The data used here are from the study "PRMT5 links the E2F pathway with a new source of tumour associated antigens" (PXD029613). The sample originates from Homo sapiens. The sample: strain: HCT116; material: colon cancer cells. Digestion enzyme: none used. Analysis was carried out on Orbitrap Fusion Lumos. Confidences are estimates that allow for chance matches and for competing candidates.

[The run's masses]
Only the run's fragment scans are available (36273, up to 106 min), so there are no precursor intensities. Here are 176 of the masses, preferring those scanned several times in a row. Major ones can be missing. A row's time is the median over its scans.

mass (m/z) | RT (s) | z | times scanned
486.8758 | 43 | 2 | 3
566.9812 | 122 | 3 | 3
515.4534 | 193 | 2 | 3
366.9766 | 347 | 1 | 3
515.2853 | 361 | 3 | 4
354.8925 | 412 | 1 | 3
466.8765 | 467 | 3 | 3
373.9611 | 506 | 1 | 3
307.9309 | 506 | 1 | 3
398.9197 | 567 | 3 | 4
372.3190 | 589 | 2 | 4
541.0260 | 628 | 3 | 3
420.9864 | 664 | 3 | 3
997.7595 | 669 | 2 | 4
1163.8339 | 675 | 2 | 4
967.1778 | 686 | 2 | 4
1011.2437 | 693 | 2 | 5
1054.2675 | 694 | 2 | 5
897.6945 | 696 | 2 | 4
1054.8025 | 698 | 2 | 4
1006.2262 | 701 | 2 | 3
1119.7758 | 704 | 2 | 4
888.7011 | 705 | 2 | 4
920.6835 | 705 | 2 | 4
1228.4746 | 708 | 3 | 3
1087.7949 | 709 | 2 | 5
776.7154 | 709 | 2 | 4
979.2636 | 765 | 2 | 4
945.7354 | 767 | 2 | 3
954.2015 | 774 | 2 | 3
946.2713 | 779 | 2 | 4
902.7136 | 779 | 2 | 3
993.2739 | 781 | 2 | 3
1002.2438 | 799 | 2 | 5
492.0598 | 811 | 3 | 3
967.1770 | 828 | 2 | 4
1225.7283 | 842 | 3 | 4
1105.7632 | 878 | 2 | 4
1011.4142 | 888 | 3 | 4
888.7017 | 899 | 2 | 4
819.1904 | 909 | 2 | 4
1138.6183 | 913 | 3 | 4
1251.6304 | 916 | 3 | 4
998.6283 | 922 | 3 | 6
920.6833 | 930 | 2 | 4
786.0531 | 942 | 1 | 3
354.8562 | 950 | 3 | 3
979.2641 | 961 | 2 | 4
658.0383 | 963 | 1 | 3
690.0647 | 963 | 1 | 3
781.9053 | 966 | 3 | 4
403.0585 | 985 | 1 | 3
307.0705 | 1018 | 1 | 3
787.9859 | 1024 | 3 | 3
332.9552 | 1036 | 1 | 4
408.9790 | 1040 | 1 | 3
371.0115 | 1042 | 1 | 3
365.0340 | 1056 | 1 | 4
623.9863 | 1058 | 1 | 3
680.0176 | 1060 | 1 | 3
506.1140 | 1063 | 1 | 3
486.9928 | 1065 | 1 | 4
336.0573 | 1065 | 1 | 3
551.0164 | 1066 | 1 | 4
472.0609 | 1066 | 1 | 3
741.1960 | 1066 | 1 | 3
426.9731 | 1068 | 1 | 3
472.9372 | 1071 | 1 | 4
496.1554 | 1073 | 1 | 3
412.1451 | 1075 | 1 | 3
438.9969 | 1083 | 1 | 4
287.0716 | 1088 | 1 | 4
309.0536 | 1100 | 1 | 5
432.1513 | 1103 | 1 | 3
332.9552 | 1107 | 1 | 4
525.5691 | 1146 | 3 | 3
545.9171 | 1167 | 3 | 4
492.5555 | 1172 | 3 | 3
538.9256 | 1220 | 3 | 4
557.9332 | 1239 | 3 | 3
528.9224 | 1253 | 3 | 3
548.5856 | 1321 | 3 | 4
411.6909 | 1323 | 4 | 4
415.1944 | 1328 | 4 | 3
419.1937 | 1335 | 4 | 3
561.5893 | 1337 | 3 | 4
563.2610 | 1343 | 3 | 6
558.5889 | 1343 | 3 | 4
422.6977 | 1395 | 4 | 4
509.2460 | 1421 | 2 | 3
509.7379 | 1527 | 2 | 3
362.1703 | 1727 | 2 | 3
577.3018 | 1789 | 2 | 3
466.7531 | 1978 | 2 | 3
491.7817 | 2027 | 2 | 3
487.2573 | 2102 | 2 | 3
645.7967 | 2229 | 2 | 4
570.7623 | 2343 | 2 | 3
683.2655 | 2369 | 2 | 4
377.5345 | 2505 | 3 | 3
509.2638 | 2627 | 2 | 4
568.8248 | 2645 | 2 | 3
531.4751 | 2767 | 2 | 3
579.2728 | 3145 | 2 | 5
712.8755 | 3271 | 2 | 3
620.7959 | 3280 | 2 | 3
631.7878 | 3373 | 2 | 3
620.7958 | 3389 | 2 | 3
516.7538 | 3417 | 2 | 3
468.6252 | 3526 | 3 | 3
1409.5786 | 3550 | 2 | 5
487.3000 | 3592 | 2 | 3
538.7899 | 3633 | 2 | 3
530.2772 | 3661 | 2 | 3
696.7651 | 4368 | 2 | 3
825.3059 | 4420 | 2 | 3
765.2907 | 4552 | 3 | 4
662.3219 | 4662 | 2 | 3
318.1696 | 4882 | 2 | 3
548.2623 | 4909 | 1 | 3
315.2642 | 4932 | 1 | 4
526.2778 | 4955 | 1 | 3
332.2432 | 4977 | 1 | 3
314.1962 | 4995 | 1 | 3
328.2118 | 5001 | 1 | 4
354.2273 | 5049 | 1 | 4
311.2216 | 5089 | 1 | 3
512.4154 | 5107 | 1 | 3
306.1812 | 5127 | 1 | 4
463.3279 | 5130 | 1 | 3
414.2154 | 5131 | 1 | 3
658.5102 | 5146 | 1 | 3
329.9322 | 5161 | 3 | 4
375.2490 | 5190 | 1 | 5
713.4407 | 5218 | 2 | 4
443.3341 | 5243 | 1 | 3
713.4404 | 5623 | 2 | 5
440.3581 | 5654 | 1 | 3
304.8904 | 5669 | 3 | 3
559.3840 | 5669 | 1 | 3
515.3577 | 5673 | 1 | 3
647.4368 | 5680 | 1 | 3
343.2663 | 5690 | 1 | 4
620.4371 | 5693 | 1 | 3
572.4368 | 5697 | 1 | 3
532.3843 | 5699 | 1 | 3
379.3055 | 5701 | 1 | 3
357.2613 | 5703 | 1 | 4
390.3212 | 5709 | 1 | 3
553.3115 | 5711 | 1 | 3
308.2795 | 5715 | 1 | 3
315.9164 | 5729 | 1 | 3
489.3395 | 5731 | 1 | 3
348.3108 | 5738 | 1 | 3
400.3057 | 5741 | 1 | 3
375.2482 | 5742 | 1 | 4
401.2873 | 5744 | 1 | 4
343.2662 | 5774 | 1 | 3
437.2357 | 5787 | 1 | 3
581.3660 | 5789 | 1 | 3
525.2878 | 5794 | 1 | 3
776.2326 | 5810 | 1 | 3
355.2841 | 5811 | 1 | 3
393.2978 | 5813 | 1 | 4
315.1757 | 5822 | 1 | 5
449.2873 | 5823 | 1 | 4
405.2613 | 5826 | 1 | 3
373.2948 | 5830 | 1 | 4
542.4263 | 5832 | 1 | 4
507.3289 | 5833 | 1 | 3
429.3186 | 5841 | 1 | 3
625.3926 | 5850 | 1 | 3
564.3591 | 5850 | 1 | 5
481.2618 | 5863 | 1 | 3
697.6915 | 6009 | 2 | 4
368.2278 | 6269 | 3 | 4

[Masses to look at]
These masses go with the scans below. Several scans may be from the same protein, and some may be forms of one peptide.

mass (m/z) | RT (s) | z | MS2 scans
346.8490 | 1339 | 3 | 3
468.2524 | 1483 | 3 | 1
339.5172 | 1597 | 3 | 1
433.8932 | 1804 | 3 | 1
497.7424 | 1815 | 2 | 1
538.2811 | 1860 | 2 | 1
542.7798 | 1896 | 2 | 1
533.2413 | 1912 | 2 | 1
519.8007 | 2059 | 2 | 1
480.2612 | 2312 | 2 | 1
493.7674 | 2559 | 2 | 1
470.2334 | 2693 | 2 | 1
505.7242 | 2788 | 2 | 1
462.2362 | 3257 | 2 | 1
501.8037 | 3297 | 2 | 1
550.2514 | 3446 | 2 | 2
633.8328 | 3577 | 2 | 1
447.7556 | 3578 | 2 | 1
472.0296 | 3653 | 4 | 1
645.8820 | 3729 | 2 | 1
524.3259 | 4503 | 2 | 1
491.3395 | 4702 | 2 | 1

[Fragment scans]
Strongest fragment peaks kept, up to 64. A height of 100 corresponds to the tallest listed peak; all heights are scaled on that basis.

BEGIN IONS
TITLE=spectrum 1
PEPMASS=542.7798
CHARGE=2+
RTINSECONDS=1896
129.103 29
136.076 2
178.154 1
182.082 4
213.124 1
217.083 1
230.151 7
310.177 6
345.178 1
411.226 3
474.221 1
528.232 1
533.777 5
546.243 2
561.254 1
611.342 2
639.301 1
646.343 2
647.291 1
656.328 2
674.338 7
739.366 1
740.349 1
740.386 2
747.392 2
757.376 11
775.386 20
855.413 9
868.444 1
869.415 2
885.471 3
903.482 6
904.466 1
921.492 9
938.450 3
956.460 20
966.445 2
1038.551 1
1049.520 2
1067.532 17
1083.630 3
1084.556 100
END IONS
Peptide: KTDESLTKY (very high)
Protein: Chromodomain-helicase-DNA-binding protein 8 (CHD8, Q9HCK8)
Ion assignments:
| m/z | ion |
|---|---|
| 182.082 | y1+ |
| 310.177 | y2+ |
| 411.226 | y3+ |
| 611.342 | y5+ |
| 740.386 | y6+ |
| 855.413 | y7+ |
| 956.460 | y8+ |
| 230.151 | b2+ |
| 345.178 | b3+ |
| 474.221 | b4+ |
| 561.254 | b5+ |
| 674.338 | b6+ |
| 775.386 | b7+ |
| 903.482 | b8+ |
| 938.450 | y8-H2O+ |
| 213.124 | b2-NH3+ |
| 656.328 | b6-H2O+ |
| 757.376 | b7-H2O+ |
| 885.471 | b8-H2O+ |
| 646.343 | a6+ |
| 747.392 | a7+ |
| 533.777 | prec-H2O++ |
| 1084.556 | prec+ |
| 136.076 | imm(Y) |

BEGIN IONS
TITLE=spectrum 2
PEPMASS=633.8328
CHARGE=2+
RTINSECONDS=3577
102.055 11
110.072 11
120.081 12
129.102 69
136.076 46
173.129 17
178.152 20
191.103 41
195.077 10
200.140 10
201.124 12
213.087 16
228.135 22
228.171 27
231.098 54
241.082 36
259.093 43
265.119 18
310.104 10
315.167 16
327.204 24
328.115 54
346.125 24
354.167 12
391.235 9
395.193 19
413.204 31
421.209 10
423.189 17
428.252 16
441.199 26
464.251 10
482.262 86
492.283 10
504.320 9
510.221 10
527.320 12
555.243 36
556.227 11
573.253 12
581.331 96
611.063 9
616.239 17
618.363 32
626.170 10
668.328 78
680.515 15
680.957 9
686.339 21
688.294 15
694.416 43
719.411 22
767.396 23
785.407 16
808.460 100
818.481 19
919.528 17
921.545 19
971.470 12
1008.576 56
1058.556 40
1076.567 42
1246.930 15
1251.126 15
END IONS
Peptide: EESLNIVKYTA (very high)
Protein: Vacuolar fusion protein CCZ1 homolog (CCZ1, P86791)
Ion assignments:
| m/z | ion |
|---|---|
| 191.103 | y2+ |
| 354.167 | y3+ |
| 482.262 | y4+ |
| 581.331 | y5+ |
| 694.416 | y6+ |
| 808.460 | y7+ |
| 921.545 | y8+ |
| 1008.576 | y9+ |
| 259.093 | b2+ |
| 346.125 | b3+ |
| 573.253 | b5+ |
| 686.339 | b6+ |
| 785.407 | b7+ |
| 1076.567 | b9+ |
| 464.251 | y4-H2O+ |
| 241.082 | b2-H2O+ |
| 328.115 | b3-H2O+ |
| 441.199 | b4-H2O+ |
| 555.243 | b5-H2O+ |
| 556.227 | b5-NH3+ |
| 668.328 | b6-H2O+ |
| 767.396 | b7-H2O+ |
| 1058.556 | b9-H2O+ |
| 102.055 | a1+ |
| 231.098 | a2+ |
| 173.129 | internal-SL-CO |
| 200.140 | internal-LN-CO |
| 201.124 | internal-SL |
| 228.135 | internal-LN |
| 228.171 | internal-VK |
| 265.119 | internal-YT |
| 315.167 | internal-SLN |
| 327.204 | internal-NIV |
| 391.235 | internal-VKY |
| 428.252 | internal-SLNI |
| 492.283 | internal-VKYT |
| 504.320 | internal-IVKY |
| 136.076 | imm(Y) |

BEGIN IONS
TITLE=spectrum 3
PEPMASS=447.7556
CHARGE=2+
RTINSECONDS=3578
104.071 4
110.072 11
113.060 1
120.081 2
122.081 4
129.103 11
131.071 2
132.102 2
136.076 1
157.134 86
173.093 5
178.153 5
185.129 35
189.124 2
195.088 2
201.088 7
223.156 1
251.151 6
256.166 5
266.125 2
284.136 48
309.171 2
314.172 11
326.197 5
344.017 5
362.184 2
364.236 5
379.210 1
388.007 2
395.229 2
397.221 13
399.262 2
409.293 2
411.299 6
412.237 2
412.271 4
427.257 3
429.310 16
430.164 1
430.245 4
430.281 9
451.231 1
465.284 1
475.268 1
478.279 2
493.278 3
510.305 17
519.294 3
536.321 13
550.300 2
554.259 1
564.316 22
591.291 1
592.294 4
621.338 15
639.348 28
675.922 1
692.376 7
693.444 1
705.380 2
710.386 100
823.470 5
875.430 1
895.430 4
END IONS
Peptide: ALAELLHGA (very high)
Protein: Seizure 6-like protein 2 (SEZ6L2, Q6UXD5)
Ion assignments:
| m/z | ion |
|---|---|
| 284.136 | y3+ |
| 397.221 | y4+ |
| 510.305 | y5+ |
| 639.348 | y6+ |
| 710.386 | y7+ |
| 823.470 | y8+ |
| 412.237 | y8++ |
| 185.129 | b2+ |
| 256.166 | b3+ |
| 266.125 | y3-H2O+ |
| 379.210 | y4-H2O+ |
| 621.338 | y6-H2O+ |
| 692.376 | y7-H2O+ |
| 157.134 | a2+ |
| 173.093 | internal-AE-CO |
| 195.088 | internal-HG |
| 201.088 | internal-AE |
| 223.156 | internal-LH-CO |
| 251.151 | internal-LH |
| 314.172 | internal-LAE |
| 364.236 | internal-LLH |
| 427.257 | internal-LAEL |
| 493.278 | internal-ELLH |
| 110.072 | imm(H) |

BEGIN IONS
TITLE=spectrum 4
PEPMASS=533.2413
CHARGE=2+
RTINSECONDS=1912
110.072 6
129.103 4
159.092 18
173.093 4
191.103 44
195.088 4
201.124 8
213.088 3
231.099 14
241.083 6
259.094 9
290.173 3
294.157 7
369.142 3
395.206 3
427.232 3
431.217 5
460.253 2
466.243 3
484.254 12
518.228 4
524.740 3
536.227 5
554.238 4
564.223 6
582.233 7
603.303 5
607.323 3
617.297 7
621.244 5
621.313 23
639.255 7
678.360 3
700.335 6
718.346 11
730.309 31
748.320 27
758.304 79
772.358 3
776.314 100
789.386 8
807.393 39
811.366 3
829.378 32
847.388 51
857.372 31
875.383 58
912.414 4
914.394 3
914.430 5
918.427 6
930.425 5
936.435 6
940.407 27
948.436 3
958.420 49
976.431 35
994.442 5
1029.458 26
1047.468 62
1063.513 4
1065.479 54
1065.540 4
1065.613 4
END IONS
Peptide: EEWHGHVTA (very high)
Protein: N-alpha-acetyltransferase 20 (NAA20, P61599)
Ion assignments:
| m/z | ion |
|---|---|
| 191.103 | y2+ |
| 290.173 | y3+ |
| 427.232 | y4+ |
| 484.254 | y5+ |
| 621.313 | y6+ |
| 807.393 | y7+ |
| 936.435 | y8+ |
| 259.094 | b2+ |
| 582.233 | b4+ |
| 639.255 | b5+ |
| 776.314 | b6+ |
| 875.383 | b7+ |
| 976.431 | b8+ |
| 173.093 | y2-H2O+ |
| 466.243 | y5-H2O+ |
| 603.303 | y6-H2O+ |
| 789.386 | y7-H2O+ |
| 918.427 | y8-H2O+ |
| 241.083 | b2-H2O+ |
| 564.223 | b4-H2O+ |
| 621.244 | b5-H2O+ |
| 758.304 | b6-H2O+ |
| 857.372 | b7-H2O+ |
| 958.420 | b8-H2O+ |
| 231.099 | a2+ |
| 554.238 | a4+ |
| 748.320 | a6+ |
| 847.388 | a7+ |
| 948.436 | a8+ |
| 1065.479 | prec+ |
| 195.088 | internal-HG |
| 201.124 | internal-VT |
| 294.157 | internal-GHV |
| 395.206 | internal-GHVT |
| 431.217 | internal-HGHV |
| 518.228 | internal-WHGH |
| 110.072 | imm(H) |
| 159.092 | imm(W) |

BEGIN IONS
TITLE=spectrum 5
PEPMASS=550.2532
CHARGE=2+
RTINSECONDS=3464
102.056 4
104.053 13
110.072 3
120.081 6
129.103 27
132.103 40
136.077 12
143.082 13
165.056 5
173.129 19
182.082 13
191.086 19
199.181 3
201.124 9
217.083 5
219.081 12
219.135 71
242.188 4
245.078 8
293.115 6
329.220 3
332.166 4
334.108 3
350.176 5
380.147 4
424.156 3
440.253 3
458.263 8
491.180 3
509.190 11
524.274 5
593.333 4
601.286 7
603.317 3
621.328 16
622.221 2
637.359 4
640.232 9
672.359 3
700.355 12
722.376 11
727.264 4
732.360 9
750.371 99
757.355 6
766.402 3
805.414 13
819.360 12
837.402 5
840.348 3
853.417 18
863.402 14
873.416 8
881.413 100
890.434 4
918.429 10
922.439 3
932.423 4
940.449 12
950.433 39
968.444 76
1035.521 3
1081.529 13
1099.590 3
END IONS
Peptide: SMDELKDVY (very high)
Protein: Transcription elongation factor SPT6 (SUPT6H, Q7KZ85)
Ion assignments:
| m/z | ion |
|---|---|
| 182.082 | y1+ |
| 524.274 | y4+ |
| 637.359 | y5+ |
| 766.402 | y6+ |
| 219.081 | b2+ |
| 334.108 | b3+ |
| 819.360 | b7+ |
| 918.429 | b8+ |
| 191.086 | a2+ |
| 890.434 | a8+ |
| 102.056 | imm(E) |
| 104.053 | imm(M) |
| 136.077 | imm(Y) |
Probably mixed in: KLSEYEMSI, charge 2, m/z 550.27; its peaks: y1+ 132.103, y2+ 219.135, b2+ 242.188, b3+ 329.220, y3+ 350.176, b4+ 458.263, b5+ 621.328, b6+ 750.371, b7+ 881.413, b8+ 968.444

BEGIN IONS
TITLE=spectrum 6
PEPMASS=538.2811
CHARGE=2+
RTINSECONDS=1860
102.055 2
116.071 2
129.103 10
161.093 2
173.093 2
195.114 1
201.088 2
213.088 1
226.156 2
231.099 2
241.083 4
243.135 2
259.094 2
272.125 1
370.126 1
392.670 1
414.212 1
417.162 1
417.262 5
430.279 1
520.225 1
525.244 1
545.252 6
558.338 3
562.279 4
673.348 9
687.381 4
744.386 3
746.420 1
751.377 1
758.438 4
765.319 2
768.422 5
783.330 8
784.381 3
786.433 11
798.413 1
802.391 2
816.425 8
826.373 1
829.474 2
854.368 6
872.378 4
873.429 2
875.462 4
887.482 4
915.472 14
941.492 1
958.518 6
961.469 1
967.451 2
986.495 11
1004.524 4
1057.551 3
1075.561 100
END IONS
Peptide: REQMKIEAA (very high)
Protein: Chromodomain-helicase-DNA-binding protein 8 (CHD8, Q9HCK8)
Ion assignments:
| m/z | ion |
|---|---|
| 161.093 | y2+ |
| 414.212 | b3+ |
| 545.252 | b4+ |
| 673.348 | b5+ |
| 786.433 | b6+ |
| 915.472 | b7+ |
| 272.125 | y3-H2O+ |
| 768.422 | b6-H2O+ |
| 758.438 | a6+ |
| 887.482 | a7+ |
| 1075.561 | prec+ |
| 102.055 | imm(E) |

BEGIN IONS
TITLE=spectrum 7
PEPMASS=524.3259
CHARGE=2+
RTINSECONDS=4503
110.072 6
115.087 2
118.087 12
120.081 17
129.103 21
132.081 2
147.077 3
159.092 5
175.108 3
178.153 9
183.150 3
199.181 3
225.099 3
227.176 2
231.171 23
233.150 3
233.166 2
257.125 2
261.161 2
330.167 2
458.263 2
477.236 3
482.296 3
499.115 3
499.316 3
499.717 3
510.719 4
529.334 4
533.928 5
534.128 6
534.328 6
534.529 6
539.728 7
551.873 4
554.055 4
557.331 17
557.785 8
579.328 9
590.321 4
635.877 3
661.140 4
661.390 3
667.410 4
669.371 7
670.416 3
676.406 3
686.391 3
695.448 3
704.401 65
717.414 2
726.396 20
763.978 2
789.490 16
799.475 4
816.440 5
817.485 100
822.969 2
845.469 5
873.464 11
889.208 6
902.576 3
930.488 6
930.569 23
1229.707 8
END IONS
Peptide: KVTEVFILV (high)
Protein: Solute carrier family 41 member 1 (SLC41A1, Q8IVJ1) (or a close relative)
Ion assignments:
| m/z | ion |
|---|---|
| 118.087 | y1+ |
| 231.171 | y2+ |
| 458.263 | b4+ |
| 557.331 | b5+ |
| 704.401 | b6+ |
| 817.485 | b7+ |
| 930.569 | b8+ |
| 686.391 | b6-H2O+ |
| 799.475 | b7-H2O+ |
| 529.334 | a5+ |
| 676.406 | a6+ |
| 789.490 | a7+ |
| 902.576 | a8+ |
| 199.181 | internal-IL-CO |
| 227.176 | internal-IL |
| 233.166 | internal-FI-CO |
| 261.161 | internal-FI |
| 330.167 | internal-VTE |
| 477.236 | internal-TEVF |
| 120.081 | imm(F) |

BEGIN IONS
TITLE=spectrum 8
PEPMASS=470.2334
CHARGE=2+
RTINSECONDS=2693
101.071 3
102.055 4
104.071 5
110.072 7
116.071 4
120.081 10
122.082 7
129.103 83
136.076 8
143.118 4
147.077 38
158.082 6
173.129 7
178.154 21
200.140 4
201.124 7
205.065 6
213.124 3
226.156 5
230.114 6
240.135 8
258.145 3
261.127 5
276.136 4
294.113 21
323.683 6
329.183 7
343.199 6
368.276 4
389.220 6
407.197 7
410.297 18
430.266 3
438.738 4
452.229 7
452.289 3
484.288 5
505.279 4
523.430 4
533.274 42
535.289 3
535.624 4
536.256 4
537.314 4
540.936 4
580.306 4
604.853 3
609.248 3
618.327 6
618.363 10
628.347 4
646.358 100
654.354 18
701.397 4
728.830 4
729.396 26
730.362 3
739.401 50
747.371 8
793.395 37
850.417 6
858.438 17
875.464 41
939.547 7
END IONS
Peptide: KEAGFLM[+15.9949]GA (very high)
Protein: Calpain-15 (CAPN15, O75808)
Ion assignments:
| m/z | ion |
|---|---|
| 147.077 | y2+ |
| 294.113 | y3+ |
| 407.197 | y4+ |
| 258.145 | b2+ |
| 329.183 | b3+ |
| 533.274 | b5+ |
| 646.358 | b6+ |
| 323.683 | b6++ |
| 793.395 | b7+ |
| 850.417 | b8+ |
| 230.114 | y3-CH4SO+ |
| 343.199 | y4-CH4SO+ |
| 618.327 | y7-CH4SO+ |
| 747.371 | y8-CH4SO+ |
| 240.135 | b2-H2O+ |
| 628.347 | b6-H2O+ |
| 729.396 | b7-CH4SO+ |
| 505.279 | a5+ |
| 618.363 | a6+ |
| 276.136 | internal-AGF |
| 389.220 | internal-AGFL |
| 102.055 | imm(E) |
| 120.081 | imm(F) |

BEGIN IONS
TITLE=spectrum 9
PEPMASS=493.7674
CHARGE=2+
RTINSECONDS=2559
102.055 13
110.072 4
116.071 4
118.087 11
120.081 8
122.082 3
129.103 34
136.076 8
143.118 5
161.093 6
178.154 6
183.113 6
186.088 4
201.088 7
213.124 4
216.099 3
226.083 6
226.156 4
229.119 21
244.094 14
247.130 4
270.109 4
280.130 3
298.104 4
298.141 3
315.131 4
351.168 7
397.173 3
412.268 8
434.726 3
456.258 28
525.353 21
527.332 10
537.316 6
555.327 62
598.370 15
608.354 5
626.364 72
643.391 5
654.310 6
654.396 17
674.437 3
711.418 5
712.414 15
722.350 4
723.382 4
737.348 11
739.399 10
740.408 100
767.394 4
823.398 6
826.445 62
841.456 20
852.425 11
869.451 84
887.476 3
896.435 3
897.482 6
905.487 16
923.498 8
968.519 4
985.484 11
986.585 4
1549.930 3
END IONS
Peptide: RLGEVANEV (very high)
Protein: Golgi-associated RAB2 interactor protein 5A (GARIN5A, Q6IPT2)
Ion assignments:
| m/z | ion |
|---|---|
| 118.087 | y1+ |
| 247.130 | y2+ |
| 456.258 | b4+ |
| 555.327 | b5+ |
| 626.364 | b6+ |
| 740.408 | b7+ |
| 869.451 | b8+ |
| 229.119 | y2-H2O+ |
| 537.316 | b5-H2O+ |
| 608.354 | b6-H2O+ |
| 723.382 | b7-NH3+ |
| 852.425 | b8-NH3+ |
| 527.332 | a5+ |
| 598.370 | a6+ |
| 712.414 | a7+ |
| 841.456 | a8+ |
| 186.088 | internal-AN |
| 216.099 | internal-NE-CO |
| 226.083 | internal-NE-H2O |
| 244.094 | internal-NE |
| 315.131 | internal-ANE |
| 102.055 | imm(E) |

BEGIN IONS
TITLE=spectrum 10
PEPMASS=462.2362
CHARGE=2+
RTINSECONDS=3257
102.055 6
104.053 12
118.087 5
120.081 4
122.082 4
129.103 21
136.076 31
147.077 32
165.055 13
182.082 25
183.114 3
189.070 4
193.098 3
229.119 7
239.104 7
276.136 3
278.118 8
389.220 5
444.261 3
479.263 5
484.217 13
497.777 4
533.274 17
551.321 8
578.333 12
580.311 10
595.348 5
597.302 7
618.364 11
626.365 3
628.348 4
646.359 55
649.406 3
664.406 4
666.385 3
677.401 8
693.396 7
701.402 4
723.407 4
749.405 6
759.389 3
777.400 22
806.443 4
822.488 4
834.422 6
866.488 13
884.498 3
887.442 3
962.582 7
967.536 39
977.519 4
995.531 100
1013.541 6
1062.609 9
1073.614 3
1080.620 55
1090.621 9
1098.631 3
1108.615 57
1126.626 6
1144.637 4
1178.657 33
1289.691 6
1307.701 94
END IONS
Relative to scan 8, this peptide measures about 15.99 Da lighter. Recurring here: scan 8's b5+, b6+ and y2+. Shifted by that mass: that scan's b7+ to 777.400, b8+ to 834.422, y3+ to 278.118.
Peptide: KEAGFLMGA (very high)
Protein: Calpain-15 (CAPN15, O75808)
Ion assignments:
| m/z | ion |
|---|---|
| 147.077 | y2+ |
| 278.118 | y3+ |
| 533.274 | b5+ |
| 646.359 | b6+ |
| 777.400 | b7+ |
| 834.422 | b8+ |
| 628.348 | b6-H2O+ |
| 759.389 | b7-H2O+ |
| 618.364 | a6+ |
| 749.405 | a7+ |
| 102.055 | imm(E) |
| 104.053 | imm(M) |
| 120.081 | imm(F) |

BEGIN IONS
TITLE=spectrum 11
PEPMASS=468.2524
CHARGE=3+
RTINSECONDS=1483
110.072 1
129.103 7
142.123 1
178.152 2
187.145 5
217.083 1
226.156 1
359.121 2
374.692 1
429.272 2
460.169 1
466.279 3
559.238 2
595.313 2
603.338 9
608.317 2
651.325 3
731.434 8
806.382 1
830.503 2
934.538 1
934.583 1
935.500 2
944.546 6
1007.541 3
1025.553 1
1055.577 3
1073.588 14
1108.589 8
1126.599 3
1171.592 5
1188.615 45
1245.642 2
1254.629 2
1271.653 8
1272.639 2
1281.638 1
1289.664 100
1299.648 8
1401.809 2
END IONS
Peptide: LTDENVKHRKY (very high)
Protein: Vacuolar protein sorting-associated protein VTA1 homolog (VTA1, Q9NP79)
Ion assignments:
| m/z | ion |
|---|---|
| 466.279 | y3+ |
| 603.338 | y4+ |
| 731.434 | y5+ |
| 830.503 | y6+ |
| 944.546 | y7+ |
| 1073.588 | y8+ |
| 1188.615 | y9+ |
| 1289.664 | y10+ |
| 1055.577 | y8-H2O+ |
| 1171.592 | y9-NH3+ |
| 1271.653 | y10-H2O+ |
| 1272.639 | y10-NH3+ |
| 187.145 | a2+ |
| 217.083 | internal-TD |
| 359.121 | internal-DEN |
| 460.169 | internal-TDEN |
| 110.072 | imm(H) |

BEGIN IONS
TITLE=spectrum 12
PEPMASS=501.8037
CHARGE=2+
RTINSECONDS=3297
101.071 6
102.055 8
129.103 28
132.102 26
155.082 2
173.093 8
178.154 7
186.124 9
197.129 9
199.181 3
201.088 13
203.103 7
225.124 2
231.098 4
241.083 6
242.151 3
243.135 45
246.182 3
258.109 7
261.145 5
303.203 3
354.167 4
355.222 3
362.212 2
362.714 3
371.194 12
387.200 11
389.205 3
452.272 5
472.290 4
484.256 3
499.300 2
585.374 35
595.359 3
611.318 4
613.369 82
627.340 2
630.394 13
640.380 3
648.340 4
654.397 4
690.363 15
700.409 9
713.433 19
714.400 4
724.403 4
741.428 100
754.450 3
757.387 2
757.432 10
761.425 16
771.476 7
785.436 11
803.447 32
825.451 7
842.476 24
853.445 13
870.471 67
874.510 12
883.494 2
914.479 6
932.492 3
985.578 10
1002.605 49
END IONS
Peptide: KLLDMVGKV (high)
Protein: GTP-binding protein Rheb (RHEB, Q15382)
Ion assignments:
| m/z | ion |
|---|---|
| 246.182 | y2+ |
| 303.203 | y3+ |
| 648.340 | y6+ |
| 761.425 | y7+ |
| 874.510 | y8+ |
| 700.409 | b6+ |
| 757.432 | b7+ |
| 1002.605 | prec+ |
Probably mixed in: TERLIQEL, charge 2, m/z 501.28; its peaks: y1+ 132.102, b2+ 231.098, y2+ 261.145, b3+ 387.200, y3+ 389.205, b5+ 613.369, b6+ 741.428, y6+ 771.476, b7+ 870.471

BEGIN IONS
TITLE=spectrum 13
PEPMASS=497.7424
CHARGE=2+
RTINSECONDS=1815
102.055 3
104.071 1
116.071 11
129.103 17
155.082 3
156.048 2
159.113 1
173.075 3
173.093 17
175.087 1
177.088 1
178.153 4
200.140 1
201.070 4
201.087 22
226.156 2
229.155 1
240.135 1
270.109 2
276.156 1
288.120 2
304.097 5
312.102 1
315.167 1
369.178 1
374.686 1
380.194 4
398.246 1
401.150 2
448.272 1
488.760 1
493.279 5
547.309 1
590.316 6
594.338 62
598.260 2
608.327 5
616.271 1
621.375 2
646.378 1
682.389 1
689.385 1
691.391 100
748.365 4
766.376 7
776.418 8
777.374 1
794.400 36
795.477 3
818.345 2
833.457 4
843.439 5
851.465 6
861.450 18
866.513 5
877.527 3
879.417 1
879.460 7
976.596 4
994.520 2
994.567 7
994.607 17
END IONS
Peptide: AECPPPRQP (very high)
Protein: DNA-directed RNA polymerase II subunit GRINL1A, isoforms 4/5 (POLR2M, Q6EEV4)
Ion assignments:
| m/z | ion |
|---|---|
| 116.071 | y1+ |
| 594.338 | y5+ |
| 691.391 | y6+ |
| 794.400 | y7+ |
| 201.087 | b2+ |
| 304.097 | b3+ |
| 401.150 | b4+ |
| 879.417 | b8+ |
| 777.374 | y7-NH3+ |
| 173.093 | a2+ |
| 173.075 | internal-CP-CO |
| 201.070 | internal-CP |
| 102.055 | imm(E) |

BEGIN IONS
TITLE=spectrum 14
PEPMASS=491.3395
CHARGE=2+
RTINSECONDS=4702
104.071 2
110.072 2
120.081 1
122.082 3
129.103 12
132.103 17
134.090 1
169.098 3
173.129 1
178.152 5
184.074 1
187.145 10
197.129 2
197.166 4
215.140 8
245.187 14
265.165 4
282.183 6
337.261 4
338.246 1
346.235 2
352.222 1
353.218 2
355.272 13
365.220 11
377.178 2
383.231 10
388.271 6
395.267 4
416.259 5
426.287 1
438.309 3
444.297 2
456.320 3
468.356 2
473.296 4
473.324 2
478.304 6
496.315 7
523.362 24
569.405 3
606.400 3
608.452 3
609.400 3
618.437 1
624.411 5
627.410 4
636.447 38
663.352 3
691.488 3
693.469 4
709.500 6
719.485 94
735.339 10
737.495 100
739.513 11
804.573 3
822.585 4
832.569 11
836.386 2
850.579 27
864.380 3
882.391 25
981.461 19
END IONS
Peptide: KLLPAITIL (very high)
Protein: Mannose-1-phosphate guanylyltransferase regulatory subunit alpha (GMPPA, Q96IJ6)
Ion assignments:
| m/z | ion |
|---|---|
| 132.103 | y1+ |
| 245.187 | y2+ |
| 346.235 | y3+ |
| 627.410 | y6+ |
| 355.272 | b3+ |
| 523.362 | b5+ |
| 636.447 | b6+ |
| 737.495 | b7+ |
| 850.579 | b8+ |
| 609.400 | y6-H2O+ |
| 337.261 | b3-H2O+ |
| 338.246 | b3-NH3+ |
| 618.437 | b6-H2O+ |
| 719.485 | b7-H2O+ |
| 832.569 | b8-H2O+ |
| 608.452 | a6+ |
| 709.500 | a7+ |
| 822.585 | a8+ |
| 169.098 | internal-PA |
| 187.145 | internal-IT-CO |
| 197.129 | internal-IT-H2O |
| 215.140 | internal-IT |
| 282.183 | internal-LPA |
| 383.231 | internal-PAIT |
| 395.267 | internal-LLPA |
| 496.315 | internal-PAITI |

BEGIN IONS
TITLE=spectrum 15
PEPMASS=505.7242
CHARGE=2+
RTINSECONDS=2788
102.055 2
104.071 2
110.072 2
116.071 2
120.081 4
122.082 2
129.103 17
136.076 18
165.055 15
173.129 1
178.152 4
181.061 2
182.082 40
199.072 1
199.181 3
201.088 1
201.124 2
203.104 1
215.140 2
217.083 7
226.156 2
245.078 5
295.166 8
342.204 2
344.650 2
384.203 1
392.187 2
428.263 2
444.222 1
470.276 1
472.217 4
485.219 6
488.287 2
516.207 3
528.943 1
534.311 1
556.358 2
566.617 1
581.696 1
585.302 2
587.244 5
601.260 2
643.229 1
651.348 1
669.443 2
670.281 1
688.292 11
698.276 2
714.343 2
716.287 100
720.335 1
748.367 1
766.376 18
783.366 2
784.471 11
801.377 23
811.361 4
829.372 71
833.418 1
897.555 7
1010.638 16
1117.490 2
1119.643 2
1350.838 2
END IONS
Peptide: DEDRAELY (very high)
Protein: Tetratricopeptide repeat protein 4 (TTC4, O95801)
Ion assignments:
| m/z | ion |
|---|---|
| 182.082 | y1+ |
| 295.166 | y2+ |
| 651.348 | y5+ |
| 766.376 | y6+ |
| 245.078 | b2+ |
| 516.207 | b4+ |
| 587.244 | b5+ |
| 716.287 | b6+ |
| 829.372 | b7+ |
| 748.367 | y6-H2O+ |
| 698.276 | b6-H2O+ |
| 811.361 | b7-H2O+ |
| 217.083 | a2+ |
| 688.292 | a6+ |
| 801.377 | a7+ |
| 201.088 | internal-AE |
| 470.276 | internal-RAEL |
| 472.217 | internal-EDRA |
| 102.055 | imm(E) |
| 136.076 | imm(Y) |

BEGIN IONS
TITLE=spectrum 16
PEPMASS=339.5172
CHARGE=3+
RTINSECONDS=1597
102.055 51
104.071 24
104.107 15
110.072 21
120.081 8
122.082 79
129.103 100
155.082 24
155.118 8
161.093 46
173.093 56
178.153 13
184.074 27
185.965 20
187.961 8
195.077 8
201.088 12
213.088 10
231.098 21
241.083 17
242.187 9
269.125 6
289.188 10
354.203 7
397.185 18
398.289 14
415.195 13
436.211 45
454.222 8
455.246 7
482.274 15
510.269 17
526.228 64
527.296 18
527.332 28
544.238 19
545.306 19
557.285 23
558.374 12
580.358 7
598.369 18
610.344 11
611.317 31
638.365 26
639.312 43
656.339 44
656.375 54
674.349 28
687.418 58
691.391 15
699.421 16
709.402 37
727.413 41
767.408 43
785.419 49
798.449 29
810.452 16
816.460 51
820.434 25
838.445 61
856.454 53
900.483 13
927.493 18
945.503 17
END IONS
Peptide: EERIKEAAA (high)
Protein: Myomesin-1 (MYOM1, P52179)
Ion assignments:
| m/z | ion |
|---|---|
| 161.093 | y2+ |
| 415.195 | b3+ |
| 656.375 | b5+ |
| 785.419 | b6+ |
| 856.454 | b7+ |
| 927.493 | b8+ |
| 241.083 | b2-H2O+ |
| 397.185 | b3-H2O+ |
| 510.269 | b4-H2O+ |
| 638.365 | b5-H2O+ |
| 767.408 | b6-H2O+ |
| 838.445 | b7-H2O+ |
| 455.246 | b8-H2O++ |
| 102.055 | a1+ |
| 231.098 | a2+ |
| 398.289 | internal-RIK |
| 527.332 | internal-ERIK |

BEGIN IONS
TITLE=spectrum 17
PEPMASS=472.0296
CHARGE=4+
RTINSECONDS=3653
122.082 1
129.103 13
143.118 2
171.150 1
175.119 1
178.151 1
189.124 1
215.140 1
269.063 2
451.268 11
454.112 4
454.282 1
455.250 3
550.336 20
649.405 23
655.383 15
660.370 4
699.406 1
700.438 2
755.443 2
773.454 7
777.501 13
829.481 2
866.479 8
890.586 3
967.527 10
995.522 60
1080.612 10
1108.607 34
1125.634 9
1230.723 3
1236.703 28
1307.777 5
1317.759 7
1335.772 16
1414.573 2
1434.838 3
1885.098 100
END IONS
Peptide: ALALREPDLEKVVRYL (high)
Protein: Ryanodine receptor 2 (RYR2, Q92736)
Ion assignments:
| m/z | ion |
|---|---|
| 451.268 | y3+ |
| 550.336 | y4+ |
| 649.405 | y5+ |
| 777.501 | y6+ |
| 866.479 | b8+ |
| 1108.607 | b10+ |
| 1236.703 | b11+ |
| 1335.772 | b12+ |
| 1434.838 | b13+ |
| 1317.759 | b12-H2O+ |
| 1080.612 | a10+ |
| 1307.777 | a12+ |
| 1885.098 | prec+ |

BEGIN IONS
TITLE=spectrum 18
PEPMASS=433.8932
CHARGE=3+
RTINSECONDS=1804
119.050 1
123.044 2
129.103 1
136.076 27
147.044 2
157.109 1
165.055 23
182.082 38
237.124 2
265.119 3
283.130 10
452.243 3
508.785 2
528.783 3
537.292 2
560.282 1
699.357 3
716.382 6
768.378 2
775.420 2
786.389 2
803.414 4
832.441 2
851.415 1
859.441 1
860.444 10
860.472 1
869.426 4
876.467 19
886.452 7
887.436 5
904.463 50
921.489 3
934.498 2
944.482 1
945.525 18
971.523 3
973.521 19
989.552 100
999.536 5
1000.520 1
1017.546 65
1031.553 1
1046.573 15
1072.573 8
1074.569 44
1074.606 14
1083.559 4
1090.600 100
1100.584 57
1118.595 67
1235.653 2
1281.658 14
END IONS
Peptide: RTSSQRSTLTY (very high)
Protein: Plakophilin-4 (PKP4, Q99569)
Ion assignments:
| m/z | ion |
|---|---|
| 182.082 | y1+ |
| 283.130 | y2+ |
| 560.282 | b5+ |
| 716.382 | b6+ |
| 803.414 | b7+ |
| 904.463 | b8+ |
| 1017.546 | b9+ |
| 1118.595 | b10+ |
| 265.119 | y2-H2O+ |
| 699.357 | b6-NH3+ |
| 786.389 | b7-NH3+ |
| 886.452 | b8-H2O+ |
| 887.436 | b8-NH3+ |
| 999.536 | b9-H2O+ |
| 1000.520 | b9-NH3+ |
| 1100.584 | b10-H2O+ |
| 775.420 | a7+ |
| 876.467 | a8+ |
| 989.552 | a9+ |
| 1090.600 | a10+ |
| 136.076 | imm(Y) |

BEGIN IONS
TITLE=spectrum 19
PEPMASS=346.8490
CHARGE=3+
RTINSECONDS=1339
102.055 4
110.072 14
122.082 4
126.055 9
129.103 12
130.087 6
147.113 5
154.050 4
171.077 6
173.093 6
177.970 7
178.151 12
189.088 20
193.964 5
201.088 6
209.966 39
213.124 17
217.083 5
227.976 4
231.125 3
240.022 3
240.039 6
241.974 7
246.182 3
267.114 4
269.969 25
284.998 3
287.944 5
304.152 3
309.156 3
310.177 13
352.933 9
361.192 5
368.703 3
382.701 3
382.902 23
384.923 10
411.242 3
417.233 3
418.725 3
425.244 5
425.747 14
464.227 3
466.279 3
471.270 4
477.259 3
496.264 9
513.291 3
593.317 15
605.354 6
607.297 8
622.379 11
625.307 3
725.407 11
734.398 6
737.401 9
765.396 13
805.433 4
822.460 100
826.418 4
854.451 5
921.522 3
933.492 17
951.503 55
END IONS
Peptide: SEAERRPPP (very high)
Protein: Transcription factor 7-like 2 (TCF7L2, Q9NQB0)
Ion assignments:
| m/z | ion |
|---|---|
| 213.124 | y2+ |
| 310.177 | y3+ |
| 466.279 | y4+ |
| 622.379 | y5+ |
| 822.460 | y7+ |
| 951.503 | y8+ |
| 217.083 | b2+ |
| 826.418 | b7+ |
| 605.354 | y5-NH3+ |
| 734.398 | y6-NH3+ |
| 805.433 | y7-NH3+ |
| 933.492 | y8-H2O+ |
| 189.088 | a2+ |
| 173.093 | internal-EA-CO |
| 201.088 | internal-EA |
| 513.291 | internal-AERR |
| 102.055 | imm(E) |

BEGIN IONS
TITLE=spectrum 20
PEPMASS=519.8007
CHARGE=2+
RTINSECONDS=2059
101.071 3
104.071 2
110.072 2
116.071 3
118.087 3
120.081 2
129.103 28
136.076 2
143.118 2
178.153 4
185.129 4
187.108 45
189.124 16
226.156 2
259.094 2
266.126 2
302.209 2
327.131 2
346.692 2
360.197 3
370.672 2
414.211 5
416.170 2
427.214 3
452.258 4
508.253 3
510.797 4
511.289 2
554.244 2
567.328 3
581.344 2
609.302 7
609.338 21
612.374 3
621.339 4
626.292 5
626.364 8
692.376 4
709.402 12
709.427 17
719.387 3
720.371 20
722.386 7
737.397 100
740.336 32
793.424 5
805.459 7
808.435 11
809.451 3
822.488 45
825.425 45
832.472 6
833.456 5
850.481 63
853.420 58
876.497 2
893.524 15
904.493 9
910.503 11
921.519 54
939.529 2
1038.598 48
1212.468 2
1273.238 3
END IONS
Peptide: KTIEHQIAV (very high)
Protein: Transcription factor 7-like 2 (TCF7L2, Q9NQB0)
Ion assignments:
| m/z | ion |
|---|---|
| 118.087 | y1+ |
| 189.124 | y2+ |
| 302.209 | y3+ |
| 567.328 | y5+ |
| 809.451 | y7+ |
| 910.503 | y8+ |
| 609.338 | b5+ |
| 737.397 | b6+ |
| 850.481 | b7+ |
| 921.519 | b8+ |
| 719.387 | b6-H2O+ |
| 720.371 | b6-NH3+ |
| 360.197 | b6-H2O++ |
| 832.472 | b7-H2O+ |
| 833.456 | b7-NH3+ |
| 904.493 | b8-NH3+ |
| 452.258 | b8-H2O++ |
| 581.344 | a5+ |
| 709.402 | a6+ |
| 822.488 | a7+ |
| 893.524 | a8+ |
| 510.797 | prec-H2O++ |
| 511.289 | prec-NH3++ |
| 1038.598 | prec+ |
| 185.129 | internal-IA |
| 266.126 | internal-HQ |
| 508.253 | internal-IEHQ |
| 101.071 | imm(Q) |
| 110.072 | imm(H) |

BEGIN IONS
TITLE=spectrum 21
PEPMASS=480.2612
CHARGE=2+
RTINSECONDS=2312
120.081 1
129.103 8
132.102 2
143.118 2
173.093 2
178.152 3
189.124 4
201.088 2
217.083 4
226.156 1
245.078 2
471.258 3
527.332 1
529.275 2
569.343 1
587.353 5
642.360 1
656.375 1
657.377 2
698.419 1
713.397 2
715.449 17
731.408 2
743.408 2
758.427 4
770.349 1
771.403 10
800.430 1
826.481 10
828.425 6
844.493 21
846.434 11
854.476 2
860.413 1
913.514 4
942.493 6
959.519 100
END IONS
Peptide: DEKRLEGL (very high)
Protein: Ceramide synthase 6 (CERS6, Q6ZMG9)
Ion assignments:
| m/z | ion |
|---|---|
| 132.102 | y1+ |
| 189.124 | y2+ |
| 587.353 | y5+ |
| 715.449 | y6+ |
| 844.493 | y7+ |
| 245.078 | b2+ |
| 529.275 | b4+ |
| 642.360 | b5+ |
| 771.403 | b6+ |
| 828.425 | b7+ |
| 569.343 | y5-H2O+ |
| 698.419 | y6-NH3+ |
| 826.481 | y7-H2O+ |
| 217.083 | a2+ |
| 743.408 | a6+ |
| 800.430 | a7+ |
| 471.258 | prec-H2O++ |
| 959.519 | prec+ |
| 527.332 | internal-EKRL |

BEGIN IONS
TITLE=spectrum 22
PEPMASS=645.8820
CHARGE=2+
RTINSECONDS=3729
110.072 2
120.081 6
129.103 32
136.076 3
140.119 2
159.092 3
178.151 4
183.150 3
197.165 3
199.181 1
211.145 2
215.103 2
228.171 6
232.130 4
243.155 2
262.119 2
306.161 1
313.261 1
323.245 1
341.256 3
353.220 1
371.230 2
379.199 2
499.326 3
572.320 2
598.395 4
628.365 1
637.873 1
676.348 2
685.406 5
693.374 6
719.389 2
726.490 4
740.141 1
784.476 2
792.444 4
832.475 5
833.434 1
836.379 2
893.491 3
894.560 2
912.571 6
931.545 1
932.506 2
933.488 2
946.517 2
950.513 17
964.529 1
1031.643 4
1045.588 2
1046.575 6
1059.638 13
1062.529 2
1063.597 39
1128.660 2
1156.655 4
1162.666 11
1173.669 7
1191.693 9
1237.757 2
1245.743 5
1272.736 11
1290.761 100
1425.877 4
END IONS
Peptide: KVLGTVKWFNV (very high)
Protein: Y-box-binding protein 1 (YBX1, P67809) (or a close relative)
Ion assignments:
| m/z | ion |
|---|---|
| 232.130 | y2+ |
| 379.199 | y3+ |
| 693.374 | y5+ |
| 792.444 | y6+ |
| 893.491 | y7+ |
| 950.513 | y8+ |
| 1063.597 | y9+ |
| 1162.666 | y10+ |
| 228.171 | b2+ |
| 341.256 | b3+ |
| 499.326 | b5+ |
| 598.395 | b6+ |
| 726.490 | b7+ |
| 912.571 | b8+ |
| 1059.638 | b9+ |
| 215.103 | y2-NH3+ |
| 676.348 | y5-NH3+ |
| 932.506 | y8-H2O+ |
| 933.488 | y8-NH3+ |
| 1045.588 | y9-H2O+ |
| 1046.575 | y9-NH3+ |
| 211.145 | b2-NH3+ |
| 323.245 | b3-H2O+ |
| 894.560 | b8-H2O+ |
| 1156.655 | b10-NH3+ |
| 313.261 | a3+ |
| 1031.643 | a9+ |
| 1290.761 | prec+ |
| 262.119 | internal-FN |
| 371.230 | internal-VLGT |
| 120.081 | imm(F) |
| 159.092 | imm(W) |

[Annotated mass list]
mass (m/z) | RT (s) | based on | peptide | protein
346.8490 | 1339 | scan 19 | SEAERRPPP | TCF7L2
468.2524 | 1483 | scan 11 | LTDENVKHRKY | VTA1
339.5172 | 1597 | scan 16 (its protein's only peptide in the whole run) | EERIKEAAA | MYOM1 (rests on one peptide)
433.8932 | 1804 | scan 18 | RTSSQRSTLTY | PKP4
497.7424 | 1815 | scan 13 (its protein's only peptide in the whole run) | AECPPPRQP | POLR2M (rests on one peptide)
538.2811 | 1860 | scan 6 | REQMKIEAA | CHD8
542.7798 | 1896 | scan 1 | KTDESLTKY | CHD8
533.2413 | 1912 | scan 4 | EEWHGHVTA | NAA20
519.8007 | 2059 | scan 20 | KTIEHQIAV | TCF7L2
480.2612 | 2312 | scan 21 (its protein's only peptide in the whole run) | DEKRLEGL | CERS6 (rests on one peptide)
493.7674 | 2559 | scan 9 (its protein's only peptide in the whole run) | RLGEVANEV | GARIN5A (rests on one peptide)
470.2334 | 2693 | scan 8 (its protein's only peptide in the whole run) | KEAGFLM[+15.9949]GA | CAPN15 (rests on one peptide)
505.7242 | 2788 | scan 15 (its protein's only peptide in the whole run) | DEDRAELY | TTC4 (rests on one peptide)
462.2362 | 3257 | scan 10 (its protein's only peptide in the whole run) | KEAGFLMGA | CAPN15 (rests on one peptide)
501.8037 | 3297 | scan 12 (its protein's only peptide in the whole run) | KLLDMVGKV | RHEB (rests on one peptide)
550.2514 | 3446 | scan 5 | SMDELKDVY | SUPT6H
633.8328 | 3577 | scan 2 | EESLNIVKYTA | CCZ1
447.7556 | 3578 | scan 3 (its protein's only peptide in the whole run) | ALAELLHGA | SEZ6L2 (rests on one peptide)
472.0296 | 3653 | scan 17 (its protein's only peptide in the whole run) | ALALREPDLEKVVRYL | RYR2 (rests on one peptide)
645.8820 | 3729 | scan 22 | KVLGTVKWFNV | YBX1 (or a close relative)
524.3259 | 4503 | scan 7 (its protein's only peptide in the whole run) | KVTEVFILV | SLC41A1 (or a close relative) (rests on one peptide)
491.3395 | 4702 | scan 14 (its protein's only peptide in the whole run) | KLLPAITIL | GMPPA (rests on one peptide)

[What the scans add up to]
- Scans 1 and 6: 2 peptides of Chromodomain-helicase-DNA-binding protein 8 (CHD8, Q9HCK8). These scans cover residues 1762-1770 and 1838-1846 of its 2581 residues.
- Scans 19 and 20: 2 peptides of Transcription factor 7-like 2 (TCF7L2, Q9NQB0). These scans cover residues 62-70 and 141-149 of its 619 residues.